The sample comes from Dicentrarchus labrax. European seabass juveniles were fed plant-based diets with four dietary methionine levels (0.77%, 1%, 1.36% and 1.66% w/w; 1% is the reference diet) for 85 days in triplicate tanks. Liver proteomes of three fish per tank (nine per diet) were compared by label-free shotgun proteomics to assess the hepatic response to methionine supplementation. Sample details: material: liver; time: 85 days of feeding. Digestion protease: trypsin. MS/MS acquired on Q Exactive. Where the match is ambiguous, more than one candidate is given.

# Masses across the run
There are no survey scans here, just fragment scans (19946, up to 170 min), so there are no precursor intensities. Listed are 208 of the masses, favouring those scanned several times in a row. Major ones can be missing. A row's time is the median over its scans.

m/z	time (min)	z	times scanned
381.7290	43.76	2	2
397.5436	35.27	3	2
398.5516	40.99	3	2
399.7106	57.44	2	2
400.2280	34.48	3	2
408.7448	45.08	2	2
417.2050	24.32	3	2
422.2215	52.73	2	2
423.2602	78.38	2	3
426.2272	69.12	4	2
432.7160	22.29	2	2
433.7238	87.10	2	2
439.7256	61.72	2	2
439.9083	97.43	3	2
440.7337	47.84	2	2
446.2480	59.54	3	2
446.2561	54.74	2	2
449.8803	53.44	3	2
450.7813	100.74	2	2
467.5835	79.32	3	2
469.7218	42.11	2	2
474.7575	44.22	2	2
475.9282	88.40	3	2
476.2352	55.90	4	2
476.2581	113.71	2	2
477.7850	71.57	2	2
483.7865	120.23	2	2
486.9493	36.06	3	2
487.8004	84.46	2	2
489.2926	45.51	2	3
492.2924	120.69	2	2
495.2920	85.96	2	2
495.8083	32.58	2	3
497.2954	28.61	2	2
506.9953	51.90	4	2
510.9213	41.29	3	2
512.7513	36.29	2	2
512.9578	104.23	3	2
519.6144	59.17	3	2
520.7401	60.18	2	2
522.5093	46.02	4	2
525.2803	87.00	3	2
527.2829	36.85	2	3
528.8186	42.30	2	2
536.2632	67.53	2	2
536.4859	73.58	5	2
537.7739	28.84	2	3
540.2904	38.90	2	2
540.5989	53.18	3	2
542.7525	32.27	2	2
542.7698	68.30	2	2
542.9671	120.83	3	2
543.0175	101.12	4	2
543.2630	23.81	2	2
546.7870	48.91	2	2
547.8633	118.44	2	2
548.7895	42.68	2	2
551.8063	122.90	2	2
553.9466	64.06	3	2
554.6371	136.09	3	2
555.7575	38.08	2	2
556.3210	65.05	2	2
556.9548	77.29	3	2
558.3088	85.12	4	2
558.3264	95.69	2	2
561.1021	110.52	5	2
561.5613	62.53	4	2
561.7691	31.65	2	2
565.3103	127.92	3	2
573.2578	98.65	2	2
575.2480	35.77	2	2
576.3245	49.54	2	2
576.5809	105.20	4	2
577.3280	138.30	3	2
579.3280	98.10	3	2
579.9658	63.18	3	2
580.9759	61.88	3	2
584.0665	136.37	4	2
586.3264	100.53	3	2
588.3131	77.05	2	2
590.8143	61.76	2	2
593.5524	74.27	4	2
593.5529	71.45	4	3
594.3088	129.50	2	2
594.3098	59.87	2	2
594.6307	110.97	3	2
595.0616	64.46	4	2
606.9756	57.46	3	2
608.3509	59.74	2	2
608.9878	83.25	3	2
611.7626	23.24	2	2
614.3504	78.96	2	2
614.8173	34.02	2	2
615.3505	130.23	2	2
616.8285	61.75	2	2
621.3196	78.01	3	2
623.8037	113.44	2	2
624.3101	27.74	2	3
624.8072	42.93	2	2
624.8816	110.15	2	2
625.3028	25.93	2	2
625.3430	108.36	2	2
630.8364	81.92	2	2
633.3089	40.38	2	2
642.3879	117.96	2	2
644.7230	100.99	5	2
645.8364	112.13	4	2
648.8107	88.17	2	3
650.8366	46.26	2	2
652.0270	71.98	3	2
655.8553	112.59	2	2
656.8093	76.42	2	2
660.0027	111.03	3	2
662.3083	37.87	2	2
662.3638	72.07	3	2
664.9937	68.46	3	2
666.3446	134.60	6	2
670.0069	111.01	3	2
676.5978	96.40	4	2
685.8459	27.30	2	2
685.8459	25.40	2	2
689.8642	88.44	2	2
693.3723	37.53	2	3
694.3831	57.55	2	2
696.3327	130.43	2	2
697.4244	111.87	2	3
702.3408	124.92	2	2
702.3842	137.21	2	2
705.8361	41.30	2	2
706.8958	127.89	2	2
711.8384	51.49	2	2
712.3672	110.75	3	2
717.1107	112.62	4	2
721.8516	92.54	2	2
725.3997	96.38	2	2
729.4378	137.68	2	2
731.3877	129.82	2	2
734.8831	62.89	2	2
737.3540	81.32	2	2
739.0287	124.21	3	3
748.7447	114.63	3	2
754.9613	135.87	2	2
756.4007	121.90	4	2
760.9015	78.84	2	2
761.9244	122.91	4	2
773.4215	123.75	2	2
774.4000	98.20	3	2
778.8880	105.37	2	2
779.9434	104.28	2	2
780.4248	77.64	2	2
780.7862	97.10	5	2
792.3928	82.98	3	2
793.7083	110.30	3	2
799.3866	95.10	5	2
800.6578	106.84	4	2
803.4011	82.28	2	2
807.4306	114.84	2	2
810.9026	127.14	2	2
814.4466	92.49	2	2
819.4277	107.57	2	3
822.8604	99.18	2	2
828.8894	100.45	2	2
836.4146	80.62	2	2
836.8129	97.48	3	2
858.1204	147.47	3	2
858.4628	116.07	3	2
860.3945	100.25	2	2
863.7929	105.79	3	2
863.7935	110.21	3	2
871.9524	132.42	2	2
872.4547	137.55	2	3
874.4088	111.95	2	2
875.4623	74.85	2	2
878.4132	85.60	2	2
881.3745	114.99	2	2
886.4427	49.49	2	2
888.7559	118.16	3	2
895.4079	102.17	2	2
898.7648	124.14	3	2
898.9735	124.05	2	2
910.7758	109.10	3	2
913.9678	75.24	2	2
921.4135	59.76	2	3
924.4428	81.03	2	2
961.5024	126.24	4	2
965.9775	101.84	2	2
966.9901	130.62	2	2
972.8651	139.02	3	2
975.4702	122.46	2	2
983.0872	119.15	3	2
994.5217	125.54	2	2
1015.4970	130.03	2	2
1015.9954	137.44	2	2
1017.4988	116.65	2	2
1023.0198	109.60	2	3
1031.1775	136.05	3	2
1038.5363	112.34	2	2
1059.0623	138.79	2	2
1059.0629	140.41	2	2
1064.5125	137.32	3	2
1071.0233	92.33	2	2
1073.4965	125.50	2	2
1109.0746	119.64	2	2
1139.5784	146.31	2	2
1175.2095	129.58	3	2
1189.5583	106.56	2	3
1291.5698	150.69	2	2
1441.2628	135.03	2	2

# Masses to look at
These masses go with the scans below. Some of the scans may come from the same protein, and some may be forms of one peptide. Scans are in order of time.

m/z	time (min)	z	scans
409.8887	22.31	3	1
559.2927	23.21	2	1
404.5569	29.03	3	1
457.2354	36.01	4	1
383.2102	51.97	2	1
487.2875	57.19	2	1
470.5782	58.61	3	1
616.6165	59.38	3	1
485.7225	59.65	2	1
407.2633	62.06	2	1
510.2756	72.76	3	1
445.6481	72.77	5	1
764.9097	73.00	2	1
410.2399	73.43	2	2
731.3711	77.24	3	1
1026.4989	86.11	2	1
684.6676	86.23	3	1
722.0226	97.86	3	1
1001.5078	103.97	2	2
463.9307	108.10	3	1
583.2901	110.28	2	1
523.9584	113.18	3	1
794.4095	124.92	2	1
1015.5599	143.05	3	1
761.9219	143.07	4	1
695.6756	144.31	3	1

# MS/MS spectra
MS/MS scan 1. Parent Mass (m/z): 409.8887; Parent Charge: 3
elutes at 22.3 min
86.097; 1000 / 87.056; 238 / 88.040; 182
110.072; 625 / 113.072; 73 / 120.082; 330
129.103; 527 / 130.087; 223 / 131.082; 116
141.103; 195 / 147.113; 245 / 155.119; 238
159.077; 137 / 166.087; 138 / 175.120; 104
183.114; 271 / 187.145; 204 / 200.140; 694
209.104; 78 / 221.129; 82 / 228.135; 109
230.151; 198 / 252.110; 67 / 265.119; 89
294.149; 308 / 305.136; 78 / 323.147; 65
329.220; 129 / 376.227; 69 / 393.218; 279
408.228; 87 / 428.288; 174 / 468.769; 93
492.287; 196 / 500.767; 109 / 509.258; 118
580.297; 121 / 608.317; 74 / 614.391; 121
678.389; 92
Peak labels: 147.11: y1 +K, 294.15: y2 +M(ox), 393.22: y3 +V, 492.29: y4 +V, 678.39: y6 +SV, 408.23: y7(2+) +H, 500.77: y9(2+) +AN, 228.14: b2 +NL, 129.10: y1-H2O, 130.09: y1-NH3, 230.15: y2-CH4SO, 329.22: y3-CH4SO, 428.29: y4-CH4SO, 614.39: y6-CH4SO, 376.23: y7-CH4SO(2+), 468.77: y9-CH4SO(2+), 87.06: a1, 200.14: a2, 252.11: internal NH, 323.15: internal ANH, 86.10: immonium L/I, 110.07: immonium H
Putative peptide: NLANHSVVVM(ox)K
Confidence: near certain, 99%
Protein: Putative protein-lysine deacylase ABHD14B (abhd14b, A0A8C4DBP6)

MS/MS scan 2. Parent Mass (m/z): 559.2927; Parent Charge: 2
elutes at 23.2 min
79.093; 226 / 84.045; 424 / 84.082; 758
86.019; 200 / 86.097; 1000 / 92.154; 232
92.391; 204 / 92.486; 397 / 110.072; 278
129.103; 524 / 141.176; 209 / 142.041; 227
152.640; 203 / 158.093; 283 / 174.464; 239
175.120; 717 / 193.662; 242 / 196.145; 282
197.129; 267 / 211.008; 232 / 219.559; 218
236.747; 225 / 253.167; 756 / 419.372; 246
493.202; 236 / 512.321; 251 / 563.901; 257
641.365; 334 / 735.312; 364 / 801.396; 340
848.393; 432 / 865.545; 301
Peak labels: 175.12: y1 +R, 735.31: y6, 848.39: y7 +I, 512.32: b4, 641.37: b5 +E, 801.40: b6 +C(cam), 158.09: y1-NH3, 253.17: b2-NH3, 84.05: immonium E-H2O, 86.10: immonium L/I
Putative peptide: LRIEEC(cam)AAR
Confidence: near certain, 99%
Protein: Methylmalonyl-CoA mutase, mitochondrial (mmut, A0A8C4I3N6)

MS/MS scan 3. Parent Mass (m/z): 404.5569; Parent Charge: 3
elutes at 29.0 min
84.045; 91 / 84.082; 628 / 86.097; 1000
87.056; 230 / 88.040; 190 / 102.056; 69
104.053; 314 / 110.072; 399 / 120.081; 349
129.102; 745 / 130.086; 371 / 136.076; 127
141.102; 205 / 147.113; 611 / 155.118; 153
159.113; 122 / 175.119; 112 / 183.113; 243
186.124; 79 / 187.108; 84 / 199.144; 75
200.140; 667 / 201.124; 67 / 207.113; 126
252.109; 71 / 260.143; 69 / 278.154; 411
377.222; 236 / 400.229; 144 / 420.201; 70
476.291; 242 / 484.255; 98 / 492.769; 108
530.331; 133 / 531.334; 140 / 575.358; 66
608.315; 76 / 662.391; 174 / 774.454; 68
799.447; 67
Compared with scan 1, the neutral mass is about 16.00 Da lighter. The peaks in common include scan 1's y1. Shifted by that mass, divided by the ion's charge: that scan's y2 to 278.15, y3 to 377.22, y4 to 476.29, y6 to 662.39, y7(2+) to 400.23.
Peak labels: 147.11: y1 +K, 278.15: y2 +M, 377.22: y3 +V, 476.29: y4 +V, 575.36: y5 +V, 662.39: y6 +S, 799.45: y7 +H, 400.23: y7(2+), 492.77: y9(2+) +AN, 129.10: y1-H2O, 130.09: y1-NH3, 260.14: y2-H2O, 484.26: y9-NH3(2+), 87.06: a1, 200.14: a2, 159.11: internal SV-CO, 187.11: internal SV, 199.14: internal VV, 252.11: internal NH, 84.08: immonium K-NH3, 86.10: immonium L/I, 104.05: immonium M, 110.07: immonium H
Putative peptide: NLANHSVVVMK
Confidence: near certain, 99%
Protein: Putative protein-lysine deacylase ABHD14B (abhd14b, A0A8C4DBP6)

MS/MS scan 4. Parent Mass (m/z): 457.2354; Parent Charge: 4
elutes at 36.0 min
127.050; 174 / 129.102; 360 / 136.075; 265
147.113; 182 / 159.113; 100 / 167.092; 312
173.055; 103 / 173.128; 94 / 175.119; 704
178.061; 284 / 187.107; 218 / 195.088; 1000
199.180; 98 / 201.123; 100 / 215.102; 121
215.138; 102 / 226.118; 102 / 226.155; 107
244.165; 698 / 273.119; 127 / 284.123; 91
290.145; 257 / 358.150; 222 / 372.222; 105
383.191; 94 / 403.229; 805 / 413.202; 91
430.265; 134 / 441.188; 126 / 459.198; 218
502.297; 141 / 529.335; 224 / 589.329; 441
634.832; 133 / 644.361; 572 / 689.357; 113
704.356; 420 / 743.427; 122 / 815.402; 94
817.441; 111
Peak labels: 175.12: y1 +R, 290.15: y2 +D, 403.23: y3 +L, 502.30: y4 +V, 589.33: y5 +S, 704.36: y6 +D, 817.44: y7 +I, 634.83: y11(2+), 195.09: b2 +GH, 358.15: b3 +Y, 459.20: b4 +T, 413.20: b11(3+), 273.12: y2-NH3, 441.19: b4-H2O, 167.09: a2, 159.11: internal SV-CO, 173.13: internal TV-CO, 187.11: internal SV, 201.12: internal TV, 136.08: immonium Y
Putative peptide: GHYTVGKEHIDSVLDR
Confidence: near certain, 99%
Protein: Tubulin alpha chain (LOC127378933, A0A8C4IV72)

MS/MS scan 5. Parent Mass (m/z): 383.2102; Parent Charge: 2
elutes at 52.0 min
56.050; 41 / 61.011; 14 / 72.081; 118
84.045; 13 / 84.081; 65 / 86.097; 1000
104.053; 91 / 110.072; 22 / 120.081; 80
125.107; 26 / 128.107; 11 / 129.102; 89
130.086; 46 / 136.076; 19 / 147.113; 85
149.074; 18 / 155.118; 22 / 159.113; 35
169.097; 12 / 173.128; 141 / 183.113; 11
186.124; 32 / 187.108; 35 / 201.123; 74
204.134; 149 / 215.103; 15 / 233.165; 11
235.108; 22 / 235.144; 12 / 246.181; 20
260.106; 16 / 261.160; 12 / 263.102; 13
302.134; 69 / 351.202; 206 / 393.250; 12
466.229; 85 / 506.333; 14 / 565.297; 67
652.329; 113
Peak labels: 147.11: y1 +K, 204.13: y2 +G, 351.20: y3 +F, 466.23: y4 +D, 565.30: y5 +V, 652.33: y6 +S, 201.12: b2 +LS, 129.10: y1-H2O, 130.09: y1-NH3, 186.12: y2-H2O, 187.11: y2-NH3, 183.11: b2-H2O, 173.13: a2, 215.10: internal VD, 235.11: internal DF-CO, 263.10: internal DF, 302.13: internal SVD, 72.08: immonium V, 84.08: immonium K-NH3, 86.10: immonium L/I, 120.08: immonium F
Putative peptide: LSVDFGK
Confidence: near certain, 99%
Protein: Tubulin alpha chain (LOC127378933, A0A8C4IV72)

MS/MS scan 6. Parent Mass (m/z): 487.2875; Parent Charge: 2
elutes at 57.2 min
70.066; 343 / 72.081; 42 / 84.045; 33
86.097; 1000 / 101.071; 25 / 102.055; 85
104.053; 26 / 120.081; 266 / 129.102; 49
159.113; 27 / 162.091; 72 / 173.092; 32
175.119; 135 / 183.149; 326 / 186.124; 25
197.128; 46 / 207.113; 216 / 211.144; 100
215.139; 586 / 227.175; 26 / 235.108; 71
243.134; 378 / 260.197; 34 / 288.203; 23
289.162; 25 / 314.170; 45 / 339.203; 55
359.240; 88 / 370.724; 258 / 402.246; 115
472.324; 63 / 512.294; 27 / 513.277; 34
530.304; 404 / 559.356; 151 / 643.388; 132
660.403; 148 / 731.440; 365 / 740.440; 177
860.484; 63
Peak labels: 175.12: y1 +R, 288.20: y2 +L, 359.24: y3 +A, 472.32: y4 +L, 559.36: y5 +S, 660.40: y6 +T, 731.44: y7 +A, 860.48: y8 +E, 243.13: b2 +LE, 314.17: b3 +A, 215.14: a2, 173.09: internal AT, 84.05: immonium E-H2O, 86.10: immonium L/I, 102.06: immonium E
Putative peptide: LEATSLALR
Confidence: near certain, 99%
Protein: IQ motif containing GTPase activating protein 2 (iqgap2, A0A8C4IQQ0)
Likely interfering peptide: FSPIQINR [z=2] - 235.11: b2, 289.16: y2, 402.25: y3, 530.30: y4, 643.39: y5, 740.44: y6

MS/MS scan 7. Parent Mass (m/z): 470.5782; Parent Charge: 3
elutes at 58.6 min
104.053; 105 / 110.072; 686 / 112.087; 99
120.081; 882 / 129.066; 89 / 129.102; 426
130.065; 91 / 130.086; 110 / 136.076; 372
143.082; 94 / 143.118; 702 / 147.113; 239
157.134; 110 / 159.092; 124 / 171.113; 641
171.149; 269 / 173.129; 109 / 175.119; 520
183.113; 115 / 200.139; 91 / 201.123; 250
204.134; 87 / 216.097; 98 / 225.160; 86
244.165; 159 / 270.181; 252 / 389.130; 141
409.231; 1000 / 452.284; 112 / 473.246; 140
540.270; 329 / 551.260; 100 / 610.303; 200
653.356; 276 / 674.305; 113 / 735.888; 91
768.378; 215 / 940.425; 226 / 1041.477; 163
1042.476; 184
Peak labels: 175.12: y1 +R, 409.23: y3 +PH, 540.27: y4 +M, 653.36: y5 +L, 768.38: y6 +D, 940.43: y8 +GD, 1041.48: y9 +T, 171.11: b2 +VA, 270.18: b3 +V, 452.28: b5-H2O, 143.12: a2, 173.13: internal VT-CO, 183.11: internal VT-H2O, 201.12: internal VT, 389.13: internal TGDD, 104.05: immonium M, 110.07: immonium H, 112.09: immonium R-NH3, 1042.48: y9 M+1
Putative peptide: VAVVTGDDLMPHR
Confidence: near certain, 99%
Protein: Uncharacterized protein (lratb.1, A0A8P4G4U9)

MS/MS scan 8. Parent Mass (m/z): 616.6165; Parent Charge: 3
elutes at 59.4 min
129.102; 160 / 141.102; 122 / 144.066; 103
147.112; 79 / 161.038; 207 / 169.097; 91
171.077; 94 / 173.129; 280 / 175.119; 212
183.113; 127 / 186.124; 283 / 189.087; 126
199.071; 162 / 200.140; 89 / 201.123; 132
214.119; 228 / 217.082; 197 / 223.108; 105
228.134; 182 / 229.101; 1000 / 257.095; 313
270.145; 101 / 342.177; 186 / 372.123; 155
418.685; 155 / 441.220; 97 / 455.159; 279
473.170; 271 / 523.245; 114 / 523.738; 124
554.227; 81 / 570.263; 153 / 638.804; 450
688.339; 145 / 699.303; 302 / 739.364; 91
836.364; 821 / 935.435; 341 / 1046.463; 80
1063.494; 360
Peak labels: 175.12: y1 +R, 441.22: y3 +HE, 570.26: y4 +E, 699.30: y5 +E, 836.36: y6 +H, 418.69: y6(2+), 935.44: y7 +V, 1063.49: y8 +Q, 638.80: y10(2+) +NV, 688.34: y11(2+) +V, 257.10: b2 +C(pyrocam)I, 372.12: b3 +D, 473.17: b4 +T, 1046.46: y8-NH3, 523.25: y8-H2O(2+), 523.74: y8-NH3(2+), 455.16: b4-H2O, 554.23: b5-H2O, 229.10: a2, 173.13: internal TV-CO, 183.11: internal TV-H2O, 186.12: internal VN-CO, 189.09: internal DT-CO, 199.07: internal DT-H2O, 200.14: internal VQ-CO, 201.12: internal TV, 214.12: internal VN, 217.08: internal DT, 228.13: internal VQ, 342.18: internal NVQ
Putative peptide: C(pyrocam)IDTVNVQVHEEHER
Confidence: likely, 75%
Other possibilities: something else (long shot, 25%)
Protein: IQ motif containing GTPase activating protein 2 (iqgap2, A0A8C4IQQ0), if the peptide is right

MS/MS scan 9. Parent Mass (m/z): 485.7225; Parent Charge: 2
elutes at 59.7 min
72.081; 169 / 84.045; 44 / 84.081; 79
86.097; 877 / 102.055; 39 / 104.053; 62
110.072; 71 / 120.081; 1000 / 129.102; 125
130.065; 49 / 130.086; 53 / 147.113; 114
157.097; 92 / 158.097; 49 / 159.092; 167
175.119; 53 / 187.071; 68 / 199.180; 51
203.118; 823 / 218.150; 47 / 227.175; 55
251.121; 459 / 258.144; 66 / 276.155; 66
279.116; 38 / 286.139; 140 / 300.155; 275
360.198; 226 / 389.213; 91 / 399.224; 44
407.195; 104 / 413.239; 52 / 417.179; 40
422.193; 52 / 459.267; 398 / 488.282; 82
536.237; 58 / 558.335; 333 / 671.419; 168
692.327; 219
Peak labels: 147.11: y1 +K, 276.16: y2 +E, 407.20: y3 +M, 536.24: y4 +E, 692.33: y6 +GV, 279.12: b2 +FM, 129.10: y1-H2O, 130.09: y1-NH3, 258.14: y2-H2O, 251.12: a2, 286.14: internal GVE, 417.18: internal MGVE, 72.08: immonium V, 84.05: immonium E-H2O, 84.08: immonium K-NH3, 102.06: immonium E, 104.05: immonium M, 120.08: immonium F
Putative peptide: FMGVEMEK
Confidence: near certain, 99%
Protein: IQ motif containing GTPase activating protein 2 (iqgap2, A0A8C4IQQ0)

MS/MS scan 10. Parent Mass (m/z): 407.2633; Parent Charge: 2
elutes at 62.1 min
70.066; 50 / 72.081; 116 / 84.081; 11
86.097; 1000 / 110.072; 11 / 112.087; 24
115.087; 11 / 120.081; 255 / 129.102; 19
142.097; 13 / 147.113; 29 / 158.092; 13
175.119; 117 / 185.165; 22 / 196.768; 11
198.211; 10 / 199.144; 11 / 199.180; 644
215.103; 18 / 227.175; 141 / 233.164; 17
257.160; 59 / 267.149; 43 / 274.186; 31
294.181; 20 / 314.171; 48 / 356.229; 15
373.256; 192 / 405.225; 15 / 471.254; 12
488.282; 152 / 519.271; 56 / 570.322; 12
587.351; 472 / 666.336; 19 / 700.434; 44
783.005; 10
Peak labels: 175.12: y1 +R, 274.19: y2 +V, 373.26: y3 +V, 488.28: y4 +D, 587.35: y5 +V, 294.18: y5(2+), 700.43: y6 +I, 227.18: b2 +LI, 158.09: y1-NH3, 257.16: y2-NH3, 356.23: y3-NH3, 471.25: y4-NH3, 570.32: y5-NH3, 199.18: a2, 199.14: internal VV, 215.10: internal VD, 314.17: internal VDV, 72.08: immonium V, 86.10: immonium L/I, 112.09: immonium R-NH3
Putative peptide: LIVDVVR
Confidence: near certain, 99%
Protein: IQ motif containing GTPase activating protein 2 (iqgap2, A0A8C4IQQ0)

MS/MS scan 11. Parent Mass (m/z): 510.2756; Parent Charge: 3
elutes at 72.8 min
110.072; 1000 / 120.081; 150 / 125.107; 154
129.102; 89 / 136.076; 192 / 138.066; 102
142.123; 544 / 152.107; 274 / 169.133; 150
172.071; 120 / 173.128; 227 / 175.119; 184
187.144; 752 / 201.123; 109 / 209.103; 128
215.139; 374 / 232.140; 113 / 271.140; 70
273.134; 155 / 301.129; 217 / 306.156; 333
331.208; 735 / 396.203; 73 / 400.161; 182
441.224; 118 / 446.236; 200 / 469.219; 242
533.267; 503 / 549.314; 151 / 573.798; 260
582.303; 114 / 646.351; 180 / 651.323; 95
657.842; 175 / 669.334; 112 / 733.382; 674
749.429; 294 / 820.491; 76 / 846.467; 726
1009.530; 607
Peak labels: 175.12: y1 +R, 232.14: y2 +G, 331.21: y3 +V, 446.24: y4 +D, 533.27: y5 +S, 646.35: y6 +L, 733.38: y7 +S, 846.47: y8 +L, 1009.53: y9 +Y, 573.80: y10(2+) +H, 657.84: y12(2+) +PA, 215.14: b2 +LT, 187.14: a2, 173.13: internal LS-CO, 201.12: internal LS, 209.10: internal AH, 273.13: internal HY-CO, 301.13: internal HY, 306.16: internal PAH, 469.22: internal PAHY, 582.30: internal PAHYL, 669.33: internal PAHYLS, 110.07: immonium H, 136.08: immonium Y
Putative peptide: LTPAHYLSLSDVGR
Confidence: near certain, 99%
Protein: Dolichyl-diphosphooligosaccharide--protein glycosyltransferase subunit 2 (rpn2, A0A8C4FDG4)

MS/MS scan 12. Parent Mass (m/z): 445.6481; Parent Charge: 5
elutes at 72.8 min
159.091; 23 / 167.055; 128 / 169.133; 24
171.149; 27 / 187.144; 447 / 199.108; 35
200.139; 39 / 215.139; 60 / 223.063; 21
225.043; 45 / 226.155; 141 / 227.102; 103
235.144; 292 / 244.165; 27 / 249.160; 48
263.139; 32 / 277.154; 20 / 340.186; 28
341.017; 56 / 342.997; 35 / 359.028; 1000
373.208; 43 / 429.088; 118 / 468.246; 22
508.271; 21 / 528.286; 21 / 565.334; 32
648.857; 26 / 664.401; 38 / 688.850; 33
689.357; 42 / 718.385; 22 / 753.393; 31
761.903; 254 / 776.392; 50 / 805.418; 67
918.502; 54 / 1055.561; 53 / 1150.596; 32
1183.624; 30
Peak labels: 373.21: y3 +PEK, 805.42: y6 +FRE, 918.50: y7 +L, 1055.56: y8 +H, 528.29: y8(2+), 1183.62: y9 +Q, 648.86: y10(2+) +I, 761.90: y12(2+) +PE, 508.27: y12(3+), 215.14: b2 +TL, 753.39: y12-NH3(2+), 187.14: a2, 340.19: internal PEI, 468.25: internal PEIQ, 565.33: internal PKPEI, 718.39: internal PEIQHL
Putative peptide: TLYVPKPEIQHLFREPEK
Confidence: very likely, 90%
Protein: Dolichyl-diphosphooligosaccharide--protein glycosyltransferase subunit 2 (rpn2, A0A8C4FDG4)

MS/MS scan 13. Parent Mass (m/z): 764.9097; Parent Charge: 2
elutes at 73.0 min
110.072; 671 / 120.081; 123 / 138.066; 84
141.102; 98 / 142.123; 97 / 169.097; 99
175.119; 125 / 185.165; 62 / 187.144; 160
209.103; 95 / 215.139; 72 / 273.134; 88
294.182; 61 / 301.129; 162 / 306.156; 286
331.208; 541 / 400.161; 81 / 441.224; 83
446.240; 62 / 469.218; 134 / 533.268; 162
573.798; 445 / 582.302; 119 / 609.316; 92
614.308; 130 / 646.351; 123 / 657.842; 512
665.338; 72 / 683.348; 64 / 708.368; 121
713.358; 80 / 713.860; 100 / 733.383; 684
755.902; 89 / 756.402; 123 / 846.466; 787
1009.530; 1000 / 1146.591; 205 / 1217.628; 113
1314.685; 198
The same neutral mass as scan 11, in a different charge state and at about the same time. Shared peaks include scan 11's y4, y5, y6, y7, y8, y9, y10(2+) and y12(2+).
Peak labels: 175.12: y1 +R, 331.21: y3 +VG, 446.24: y4 +D, 533.27: y5 +S, 646.35: y6 +L, 733.38: y7 +S, 846.47: y8 +L, 1009.53: y9 +Y, 1146.59: y10 +H, 573.80: y10(2+), 1217.63: y11 +A, 609.32: y11(2+), 1314.69: y12 +P, 657.84: y12(2+), 708.37: y13(2+) +T, 215.14: b2 +LT, 683.35: b6, 294.18: b3-H2O, 665.34: b6-H2O, 187.14: a2, 755.90: p-H2O(2+), 756.40: p-NH3(2+), 141.10: internal PA-CO, 169.10: internal PA, 209.10: internal AH, 273.13: internal HY-CO, 301.13: internal HY, 306.16: internal PAH, 469.22: internal PAHY, 582.30: internal PAHYL, 110.07: immonium H
Putative peptide: LTPAHYLSLSDVGR
Confidence: near certain, 99%
Protein: Dolichyl-diphosphooligosaccharide--protein glycosyltransferase subunit 2 (rpn2, A0A8C4FDG4)

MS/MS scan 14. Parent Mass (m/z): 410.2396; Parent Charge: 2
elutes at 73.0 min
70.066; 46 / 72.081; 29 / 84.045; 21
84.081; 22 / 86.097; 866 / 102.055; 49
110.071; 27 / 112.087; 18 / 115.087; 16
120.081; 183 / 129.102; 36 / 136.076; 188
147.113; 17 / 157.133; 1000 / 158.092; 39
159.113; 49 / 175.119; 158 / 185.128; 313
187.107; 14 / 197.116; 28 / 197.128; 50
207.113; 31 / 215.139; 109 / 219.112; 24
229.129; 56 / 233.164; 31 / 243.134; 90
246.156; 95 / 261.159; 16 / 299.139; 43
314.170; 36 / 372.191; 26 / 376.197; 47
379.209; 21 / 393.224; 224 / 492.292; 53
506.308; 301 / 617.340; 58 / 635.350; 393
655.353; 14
Peak labels: 175.12: y1 +R, 246.16: y2 +A, 393.22: y3 +F, 506.31: y4 +L, 635.35: y5 +E, 185.13: b2 +AL, 314.17: b3 +E, 158.09: y1-NH3, 229.13: y2-NH3, 376.20: y3-NH3, 617.34: y5-H2O, 157.13: a2, 215.14: internal LE-CO, 219.11: internal FA, 233.16: internal LF-CO, 243.13: internal LE, 261.16: internal LF, 84.05: immonium E-H2O, 86.10: immonium L/I, 102.06: immonium E, 112.09: immonium R-NH3, 120.08: immonium F
Putative peptide: ALELFAR
Confidence: near certain, 99%
Protein: Uncharacterized protein (lratb.1, A0A8P4G4U9)

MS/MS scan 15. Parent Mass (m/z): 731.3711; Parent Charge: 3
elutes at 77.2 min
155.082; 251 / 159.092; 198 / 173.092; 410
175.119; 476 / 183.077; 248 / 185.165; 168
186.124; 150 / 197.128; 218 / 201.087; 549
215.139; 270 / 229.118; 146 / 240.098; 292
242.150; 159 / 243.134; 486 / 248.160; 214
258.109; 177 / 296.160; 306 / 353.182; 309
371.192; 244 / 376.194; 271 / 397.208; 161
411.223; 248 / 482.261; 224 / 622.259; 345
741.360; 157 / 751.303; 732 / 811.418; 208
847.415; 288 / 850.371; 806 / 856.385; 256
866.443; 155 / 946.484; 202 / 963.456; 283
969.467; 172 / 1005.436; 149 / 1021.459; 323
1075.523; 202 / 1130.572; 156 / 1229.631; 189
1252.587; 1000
Peak labels: 248.16: y2 +TK, 411.22: y3 +Y, 482.26: y4 +A, 741.36: y6 +C(cam)V, 856.39: y7 +D, 969.47: y8 +I, 1252.59: y11 +PAD, 811.42: y15(2+), 201.09: b2 +EA, 866.44: y16-H2O(2+), 183.08: b2-H2O, 296.16: b3-H2O, 847.42: b16-NH3(2+), 173.09: a2, 242.15: internal AGL, 353.18: internal LEQ-H2O, 371.19: internal LEQ, 397.21: internal PADI
Putative peptide: EALEQAGLKPADIDC(cam)VAYTK
Confidence: very likely, 90%
Protein: N(6)-L-threonylcarbamoyladenine synthase (A0A8P4GKG4)

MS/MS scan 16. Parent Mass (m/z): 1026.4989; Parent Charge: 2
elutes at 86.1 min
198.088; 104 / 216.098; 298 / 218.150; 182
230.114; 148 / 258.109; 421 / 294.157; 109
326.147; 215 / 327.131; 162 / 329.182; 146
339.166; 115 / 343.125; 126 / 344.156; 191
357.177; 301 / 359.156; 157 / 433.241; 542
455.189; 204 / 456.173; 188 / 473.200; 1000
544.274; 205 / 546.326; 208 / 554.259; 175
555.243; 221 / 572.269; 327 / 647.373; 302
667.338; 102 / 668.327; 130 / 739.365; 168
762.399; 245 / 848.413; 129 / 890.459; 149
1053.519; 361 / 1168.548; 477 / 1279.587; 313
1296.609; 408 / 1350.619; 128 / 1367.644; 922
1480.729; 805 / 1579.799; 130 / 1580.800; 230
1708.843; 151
Peak labels: 218.15: y2 +AK, 433.24: y4 +SQ, 546.33: y5 +L, 647.37: y6 +T, 762.40: y7 +D, 890.46: y8 +Q, 1053.52: y9 +Y, 1168.55: y10 +D, 1296.61: y11 +Q, 1367.64: y12 +A, 1480.73: y13 +L, 1579.80: y14 +V, 1708.84: y15 +E, 216.10: b2 +NT, 344.16: b3 +Q, 473.20: b4 +E, 572.27: b5 +V, 329.18: y3-NH3, 1279.59: y11-NH3, 1350.62: y12-NH3, 198.09: b2-H2O, 326.15: b3-H2O, 327.13: b3-NH3, 455.19: b4-H2O, 456.17: b4-NH3, 554.26: b5-H2O, 555.24: b5-NH3, 667.34: b6-H2O, 668.33: b6-NH3, 739.37: b7-NH3, 544.27: a5, 230.11: internal TQ, 258.11: internal QE, 339.17: internal QEV-H2O, 357.18: internal QEV, 359.16: internal TQE, 1580.80: y14 M+1
Putative peptide: NTQEVLAQDYQDTLSQAK
Confidence: near certain, 99%
Protein: IQ motif containing GTPase activating protein 2 (iqgap2, A0A8C4IQQ0)

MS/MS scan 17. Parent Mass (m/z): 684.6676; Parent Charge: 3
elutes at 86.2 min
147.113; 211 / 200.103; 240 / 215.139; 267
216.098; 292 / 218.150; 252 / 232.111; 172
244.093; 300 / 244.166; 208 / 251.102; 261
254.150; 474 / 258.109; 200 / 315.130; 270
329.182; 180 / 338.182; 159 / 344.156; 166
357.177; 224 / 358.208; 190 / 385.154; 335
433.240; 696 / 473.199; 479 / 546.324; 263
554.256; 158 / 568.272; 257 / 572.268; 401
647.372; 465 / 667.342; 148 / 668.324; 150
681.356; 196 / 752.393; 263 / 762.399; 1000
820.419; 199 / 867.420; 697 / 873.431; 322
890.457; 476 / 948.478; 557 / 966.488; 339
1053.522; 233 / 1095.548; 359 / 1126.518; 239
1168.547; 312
The same neutral mass as scan 16, in a different charge state and at about the same time. The peaks in common include that scan's y2, y4, y5, y6, y7, y8, y9 and y10.
Peak labels: 147.11: y1 +K, 218.15: y2 +A, 433.24: y4 +SQ, 546.32: y5 +L, 647.37: y6 +T, 762.40: y7 +D, 890.46: y8 +Q, 1053.52: y9 +Y, 1168.55: y10 +D, 216.10: b2 +NT, 344.16: b3 +Q, 473.20: b4 +E, 572.27: b5 +V, 329.18: y3-NH3, 873.43: y8-NH3, 554.26: b5-H2O, 667.34: b6-H2O, 668.32: b6-NH3, 867.42: b8-NH3, 200.10: internal AQ, 215.14: internal TL, 244.09: internal QD, 258.11: internal QE, 315.13: internal AQD, 357.18: internal QEV
Putative peptide: NTQEVLAQDYQDTLSQAK
Confidence: near certain, 99%
Protein: IQ motif containing GTPase activating protein 2 (iqgap2, A0A8C4IQQ0)

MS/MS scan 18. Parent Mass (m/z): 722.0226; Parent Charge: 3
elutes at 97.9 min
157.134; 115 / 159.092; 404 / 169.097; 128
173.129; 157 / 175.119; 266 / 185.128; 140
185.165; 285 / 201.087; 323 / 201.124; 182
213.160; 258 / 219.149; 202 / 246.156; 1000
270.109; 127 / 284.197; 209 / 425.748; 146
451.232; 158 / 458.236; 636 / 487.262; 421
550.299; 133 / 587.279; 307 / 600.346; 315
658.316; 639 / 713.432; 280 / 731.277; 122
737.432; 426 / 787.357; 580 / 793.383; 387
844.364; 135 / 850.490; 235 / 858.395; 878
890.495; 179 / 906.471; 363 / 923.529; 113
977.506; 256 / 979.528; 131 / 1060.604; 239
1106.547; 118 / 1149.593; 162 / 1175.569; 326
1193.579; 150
Peak labels: 175.12: y1 +R, 246.16: y2 +A, 458.24: y4 +PD, 587.28: y5 +E, 658.32: y6 +A, 787.36: y7 +E, 858.40: y8 +A, 451.23: b4, 550.30: b5 +V, 793.38: b8 +GGE, 906.47: b9 +L, 977.51: b10 +A, 1106.55: b11 +E, 1193.58: b12 +S, 1175.57: b12-H2O, 157.13: internal LA-CO, 173.13: internal SL-CO, 185.13: internal LA, 201.09: internal AE, 201.12: internal SL
Putative peptide: VDVHVGGELAESLAEAEPDAR
Confidence: near certain, 99%
Protein: Uncharacterized protein (lratb.1, A0A8P4G4U9)

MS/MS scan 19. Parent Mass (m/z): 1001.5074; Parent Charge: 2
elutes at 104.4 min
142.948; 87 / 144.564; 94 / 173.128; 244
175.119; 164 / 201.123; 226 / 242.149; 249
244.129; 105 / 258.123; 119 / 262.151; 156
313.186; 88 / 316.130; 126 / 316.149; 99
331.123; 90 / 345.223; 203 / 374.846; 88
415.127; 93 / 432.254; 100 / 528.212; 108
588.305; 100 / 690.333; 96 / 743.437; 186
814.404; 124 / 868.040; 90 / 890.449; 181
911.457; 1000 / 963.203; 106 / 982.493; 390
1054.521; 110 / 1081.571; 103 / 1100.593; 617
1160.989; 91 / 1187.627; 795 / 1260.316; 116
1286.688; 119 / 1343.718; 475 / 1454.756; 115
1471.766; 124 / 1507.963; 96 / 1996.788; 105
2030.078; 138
Peak labels: 175.12: y1 +R, 262.15: y2 +S, 432.25: y4 +AV, 690.33: y6 +EE, 890.45: y8 +SI, 1100.59: y10 +PI, 1187.63: y11 +S, 1286.69: y12 +V, 1343.72: y13 +G, 1471.77: y14 +Q, 201.12: b2 +SL, 316.15: b3 +D, 1454.76: y14-NH3, 173.13: a2, 244.13: internal GVS, 331.12: internal DSQ
Putative peptide: SLDSQQGVSPISIEEAVSR
Confidence: near certain, 99%
Protein: Biliverdin reductase A (blvra, A0A8P4KFS8)

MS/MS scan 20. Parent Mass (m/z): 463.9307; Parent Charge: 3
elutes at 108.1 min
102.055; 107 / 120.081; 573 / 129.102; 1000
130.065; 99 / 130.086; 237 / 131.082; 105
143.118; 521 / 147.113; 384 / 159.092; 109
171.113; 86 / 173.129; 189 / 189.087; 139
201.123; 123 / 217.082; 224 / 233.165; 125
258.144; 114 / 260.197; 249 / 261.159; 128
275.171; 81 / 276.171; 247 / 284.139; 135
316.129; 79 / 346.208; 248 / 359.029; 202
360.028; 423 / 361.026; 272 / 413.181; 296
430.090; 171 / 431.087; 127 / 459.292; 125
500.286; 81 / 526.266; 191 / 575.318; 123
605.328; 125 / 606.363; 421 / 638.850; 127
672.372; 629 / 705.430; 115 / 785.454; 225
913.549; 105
Peak labels: 147.11: y1 +K, 275.17: y2 +Q, 346.21: y3 +A, 459.29: y4 +L, 606.36: y5 +F, 705.43: y6 +V, 171.11: b2 +GL, 258.14: b3 +S, 129.10: y1-H2O, 130.09: y1-NH3, 143.12: a2, 102.06: immonium E, 120.08: immonium F
Putative peptide: GLSAENLVFLAQK
Confidence: near certain, 99%
Protein: Signal transducer and activator of transcription (A0A8P4G957)
Likely interfering peptide: LSEFKLPWEIK [z=3] - 201.12: b2, 260.20: y2, 575.32: y4, 605.33: b5, 672.37: y5, 785.45: y6, 913.55: y7

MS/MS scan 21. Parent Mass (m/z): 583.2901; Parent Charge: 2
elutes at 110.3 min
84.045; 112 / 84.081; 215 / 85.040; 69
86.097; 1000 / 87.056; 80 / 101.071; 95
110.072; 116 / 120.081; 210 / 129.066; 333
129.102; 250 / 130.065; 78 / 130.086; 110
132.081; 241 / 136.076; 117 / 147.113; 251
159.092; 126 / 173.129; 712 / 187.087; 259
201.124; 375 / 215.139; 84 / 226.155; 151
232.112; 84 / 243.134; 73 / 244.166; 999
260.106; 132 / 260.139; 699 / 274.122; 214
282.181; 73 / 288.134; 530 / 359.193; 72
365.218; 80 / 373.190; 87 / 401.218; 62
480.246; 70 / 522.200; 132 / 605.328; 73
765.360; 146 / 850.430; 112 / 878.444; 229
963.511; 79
Peak labels: 147.11: y1 +K, 244.17: y2 +P, 359.19: y3 +D, 605.33: y5 +VF, 765.36: y6 +C(cam), 878.44: y7 +L, 288.13: b2 +TW, 401.22: b3 +L, 129.10: y1-H2O, 130.09: y1-NH3, 226.16: y2-H2O, 260.14: a2, 232.11: internal C(cam)V-CO, 260.11: internal C(cam)V, 274.12: internal LC(cam), 373.19: internal LC(cam)V, 522.20: internal C(cam)VFD, 84.08: immonium K-NH3, 86.10: immonium L/I, 120.08: immonium F, 159.09: immonium W
Putative peptide: TWLC(cam)VFDPK
Confidence: near certain, 99%
Protein: ArfGAP with FG repeats 2 (agfg2, A0A8P4K7D5)

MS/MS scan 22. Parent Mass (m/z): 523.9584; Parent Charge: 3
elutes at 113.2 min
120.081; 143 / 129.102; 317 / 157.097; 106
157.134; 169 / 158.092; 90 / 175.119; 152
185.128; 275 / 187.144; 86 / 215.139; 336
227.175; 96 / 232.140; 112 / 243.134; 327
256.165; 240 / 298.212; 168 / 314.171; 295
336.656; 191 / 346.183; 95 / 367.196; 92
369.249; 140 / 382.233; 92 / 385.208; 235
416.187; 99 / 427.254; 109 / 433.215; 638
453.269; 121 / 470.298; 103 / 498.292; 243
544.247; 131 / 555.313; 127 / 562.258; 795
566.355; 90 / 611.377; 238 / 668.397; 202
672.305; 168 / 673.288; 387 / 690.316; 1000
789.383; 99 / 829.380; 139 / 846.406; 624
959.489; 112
Peak labels: 175.12: y1 +R, 232.14: y2 +G, 346.18: y3 +N, 433.22: y4 +S, 562.26: y5 +E, 690.32: y6 +Q, 789.38: y7 +V, 846.41: y8 +G, 959.49: y9 +L, 243.13: b2 +LE, 314.17: b3 +A, 427.25: b4 +L, 498.29: b5 +A, 611.38: b6 +L, 158.09: y1-NH3, 416.19: y4-NH3, 544.25: y5-H2O, 672.31: y6-H2O, 673.29: y6-NH3, 336.66: y6-H2O(2+), 829.38: y8-NH3, 215.14: a2, 470.30: a5, 129.10: internal GV-CO, 157.10: internal GV, 157.13: internal AL-CO, 185.13: internal AL, 227.18: internal LL, 256.17: internal ALA, 298.21: internal LAL, 369.25: internal ALAL, 385.21: internal EALA
Putative peptide: LEALALLGVQESNGR
Confidence: near certain, 99%
Protein: IQ motif containing GTPase activating protein 2 (iqgap2, A0A8C4IQQ0)

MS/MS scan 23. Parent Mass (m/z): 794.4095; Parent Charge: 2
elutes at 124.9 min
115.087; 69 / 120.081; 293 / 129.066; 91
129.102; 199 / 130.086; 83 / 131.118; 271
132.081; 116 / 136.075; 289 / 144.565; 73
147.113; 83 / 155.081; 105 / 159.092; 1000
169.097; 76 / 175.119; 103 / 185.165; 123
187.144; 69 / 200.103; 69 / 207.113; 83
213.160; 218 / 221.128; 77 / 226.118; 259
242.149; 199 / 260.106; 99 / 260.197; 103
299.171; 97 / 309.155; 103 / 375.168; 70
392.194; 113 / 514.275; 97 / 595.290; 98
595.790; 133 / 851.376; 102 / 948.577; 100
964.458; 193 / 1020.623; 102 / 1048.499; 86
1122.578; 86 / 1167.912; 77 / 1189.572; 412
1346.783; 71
Peak labels: 147.11: y1 +K, 392.19: y3 +NM, 851.38: y7, 964.46: y8 +L, 1189.57: y10 +PQ, 595.29: y10(2+), 213.16: b2 +VL, 129.10: y1-H2O, 130.09: y1-NH3, 375.17: y3-NH3, 185.17: a2, 226.12: internal PQ, 242.15: internal QL, 299.17: internal AIN, 159.09: immonium W, 595.79: y10(2+) M+1
Putative peptide: VLWPQLC(cam)DAINMK
Confidence: very likely, 90%
Protein: Signal transducer and activator of transcription (A0A8P4G957)

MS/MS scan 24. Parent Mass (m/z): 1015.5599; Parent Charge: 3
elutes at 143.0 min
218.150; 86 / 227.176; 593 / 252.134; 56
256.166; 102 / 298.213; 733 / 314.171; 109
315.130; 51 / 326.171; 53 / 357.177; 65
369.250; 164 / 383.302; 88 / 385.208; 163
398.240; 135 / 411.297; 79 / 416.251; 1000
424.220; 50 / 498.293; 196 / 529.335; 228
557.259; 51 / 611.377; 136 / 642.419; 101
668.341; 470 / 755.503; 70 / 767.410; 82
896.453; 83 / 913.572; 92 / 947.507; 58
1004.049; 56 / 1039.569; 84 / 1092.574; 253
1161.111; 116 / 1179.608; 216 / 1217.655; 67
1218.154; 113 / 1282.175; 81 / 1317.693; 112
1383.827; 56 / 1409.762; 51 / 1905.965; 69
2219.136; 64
Peak labels: 218.15: y2 +AK, 416.25: y4 +PT, 529.34: y5 +L, 642.42: y6 +L, 755.50: y7 +L, 913.57: y9 +SA, 1383.83: y13, 947.51: y18(2+), 1004.05: y19(2+) +L, 1039.57: y20(2+) +A, 1161.11: y22(2+) +NE, 1217.66: y23(2+) +I, 1282.18: y24(2+) +E, 1317.69: y25(2+) +A, 227.18: b2 +II, 298.21: b3 +A, 411.30: b4 +I, 611.38: b6 +AE, 1409.76: b14, 2219.14: b21, 398.24: y4-H2O, 256.17: y5-H2O(2+), 369.25: y7-H2O(2+), 383.30: a4, 314.17: internal IAE, 315.13: internal NEA, 357.18: internal EIN, 385.21: internal AIAE, 1218.15: y23(2+) M+1
Putative peptide: IIAIAEINEALNSGDHQQTLSALLLPTAK
Confidence: near certain, 99%
Protein: IQ motif containing GTPase activating protein 2 (iqgap2, A0A8C4IQQ0)

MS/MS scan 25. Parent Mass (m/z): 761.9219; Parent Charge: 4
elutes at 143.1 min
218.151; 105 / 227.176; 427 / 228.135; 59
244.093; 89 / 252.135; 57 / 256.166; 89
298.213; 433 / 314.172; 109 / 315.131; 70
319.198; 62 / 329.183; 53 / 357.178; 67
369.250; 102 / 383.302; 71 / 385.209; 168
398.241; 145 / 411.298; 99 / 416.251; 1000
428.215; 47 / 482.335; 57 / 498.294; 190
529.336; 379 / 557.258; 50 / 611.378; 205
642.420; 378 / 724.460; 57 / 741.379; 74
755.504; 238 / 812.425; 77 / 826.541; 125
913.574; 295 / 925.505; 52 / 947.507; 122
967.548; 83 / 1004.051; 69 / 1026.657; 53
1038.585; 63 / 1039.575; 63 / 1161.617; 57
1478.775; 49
Same neutral mass as scan 24, at another charge and at about the same time. Shared peaks include scan 24's y4, y5, y6, y7, y9, y18(2+), y19(2+) and y20(2+).
Peak labels: 218.15: y2 +AK, 319.20: y3 +T, 416.25: y4 +P, 529.34: y5 +L, 642.42: y6 +L, 755.50: y7 +L, 826.54: y8 +A, 913.57: y9 +S, 1026.66: y10 +L, 947.51: y18(2+), 1004.05: y19(2+) +L, 1039.58: y20(2+) +A, 227.18: b2 +II, 298.21: b3 +A, 411.30: b4 +I, 482.34: b5 +A, 611.38: b6 +E, 724.46: b7 +I, 967.55: b9 +NE, 1038.59: b10 +A, 398.24: y4-H2O, 256.17: y5-H2O(2+), 369.25: y7-H2O(2+), 383.30: a4, 228.14: internal IN, 244.09: internal NE, 314.17: internal IAE, 315.13: internal NEA, 357.18: internal EIN, 385.21: internal AIAE, 428.22: internal AEIN
Putative peptide: IIAIAEINEALNSGDHQQTLSALLLPTAK
Confidence: near certain, 99%
Protein: IQ motif containing GTPase activating protein 2 (iqgap2, A0A8C4IQQ0)

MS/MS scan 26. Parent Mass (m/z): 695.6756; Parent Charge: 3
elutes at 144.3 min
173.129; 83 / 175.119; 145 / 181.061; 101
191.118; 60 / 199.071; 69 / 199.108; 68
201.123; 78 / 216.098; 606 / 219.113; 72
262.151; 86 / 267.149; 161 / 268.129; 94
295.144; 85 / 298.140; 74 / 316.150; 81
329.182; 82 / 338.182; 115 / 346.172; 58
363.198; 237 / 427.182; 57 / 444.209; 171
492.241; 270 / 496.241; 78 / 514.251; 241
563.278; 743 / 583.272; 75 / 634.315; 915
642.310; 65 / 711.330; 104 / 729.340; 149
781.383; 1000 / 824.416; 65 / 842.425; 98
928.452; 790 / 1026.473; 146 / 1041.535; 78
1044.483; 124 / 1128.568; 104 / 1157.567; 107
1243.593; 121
Peak labels: 175.12: y1 +R, 262.15: y2 +S, 363.20: y3 +T, 492.24: y4 +E, 563.28: y5 +A, 634.32: y6 +A, 781.38: y7 +F, 928.45: y8 +F, 1041.54: y9 +L, 1128.57: y10 +S, 1243.59: y11 +D, 216.10: b2 +SQ, 329.18: b3 +L, 444.21: b4 +D, 642.31: b6 +PT, 729.34: b7 +S, 842.43: b8 +I, 1044.48: b10 +DS, 1157.57: b11 +L, 346.17: y3-NH3, 199.07: b2-NH3, 427.18: b4-NH3, 711.33: b7-H2O, 824.42: b8-H2O, 1026.47: b10-H2O, 173.13: internal SI-CO, 191.12: internal FA-CO, 199.11: internal PT, 201.12: internal SI, 219.11: internal FA, 267.15: internal FF-CO, 295.14: internal FF, 298.14: internal SID-H2O, 316.15: internal SID, 514.25: internal PTSID
Putative peptide: SQLDPTSIDSLFFAAETSR
Confidence: near certain, 99%
Protein: Dolichyl-diphosphooligosaccharide--protein glycosyltransferase subunit 2 (rpn2, A0A8C4FDG4)

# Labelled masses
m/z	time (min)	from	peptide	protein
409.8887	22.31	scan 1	NLANHSVVVM(ox)K	abhd14b
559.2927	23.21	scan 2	LRIEEC(cam)AAR	mmut
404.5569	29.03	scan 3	NLANHSVVVMK	abhd14b
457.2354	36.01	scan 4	GHYTVGKEHIDSVLDR	Tubulin alpha chain (A0A8C4IV72)
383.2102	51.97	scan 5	LSVDFGK	Tubulin alpha chain (A0A8C4IV72)
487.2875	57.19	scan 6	LEATSLALR	iqgap2
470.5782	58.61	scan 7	VAVVTGDDLMPHR	lratb.1
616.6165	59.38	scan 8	C(pyrocam)IDTVNVQVHEEHER (uncertain)	iqgap2, if the peptide is right
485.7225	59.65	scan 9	FMGVEMEK	iqgap2
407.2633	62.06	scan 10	LIVDVVR	iqgap2
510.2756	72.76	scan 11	LTPAHYLSLSDVGR	rpn2
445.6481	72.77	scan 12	TLYVPKPEIQHLFREPEK	rpn2
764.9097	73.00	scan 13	LTPAHYLSLSDVGR	rpn2
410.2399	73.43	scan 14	ALELFAR	lratb.1
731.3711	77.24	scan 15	EALEQAGLKPADIDC(cam)VAYTK	N(6)-L-threonylcarbamoyladenine synthase (A0A8P4GKG4)
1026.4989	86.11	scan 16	NTQEVLAQDYQDTLSQAK	iqgap2
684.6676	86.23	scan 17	NTQEVLAQDYQDTLSQAK	iqgap2
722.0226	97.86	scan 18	VDVHVGGELAESLAEAEPDAR	lratb.1
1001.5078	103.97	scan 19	SLDSQQGVSPISIEEAVSR	blvra
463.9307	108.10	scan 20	GLSAENLVFLAQK	Signal transducer and activator of transcription (A0A8P4G957)
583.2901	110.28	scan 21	TWLC(cam)VFDPK	agfg2
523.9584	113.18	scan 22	LEALALLGVQESNGR	iqgap2
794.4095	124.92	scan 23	VLWPQLC(cam)DAINMK	Signal transducer and activator of transcription (A0A8P4G957)
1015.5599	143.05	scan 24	IIAIAEINEALNSGDHQQTLSALLLPTAK	iqgap2
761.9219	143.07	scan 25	IIAIAEINEALNSGDHQQTLSALLLPTAK	iqgap2
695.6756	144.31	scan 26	SQLDPTSIDSLFFAAETSR	rpn2

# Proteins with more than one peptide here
- Scans 4 and 5: 2 peptides of Tubulin alpha chain (LOC127378933, A0A8C4IV72). These scans cover residues 111-126 and 162-168 of its 454 residues.
- Scans 6, 9, 10, 16, 17, 22, 24 and 25: 6 peptides of IQ motif containing GTPase activating protein 2 (iqgap2, A0A8C4IQQ0). These scans cover residues 246-263, 328-342, 538-566, 1138-1146, 1396-1402 and 1614-1621 of its 1664 residues. Scan 8 may belong here too.
- Scans 7, 14 and 18: 3 peptides of Uncharacterized protein (lratb.1, A0A8P4G4U9). These scans cover residues 153-165, 444-450 and 491-511 of its 648 residues.
- Scans 11, 12, 13 and 26: 3 peptides of Dolichyl-diphosphooligosaccharide--protein glycosyltransferase subunit 2 (rpn2, A0A8C4FDG4). These scans cover residues 37-50, 91-109 and 525-542 of its 677 residues.
- Scans 20 and 23: 2 peptides of Signal transducer and activator of transcription (A0A8P4G957). These scans cover residues 506-518 and 528-540 of its 787 residues.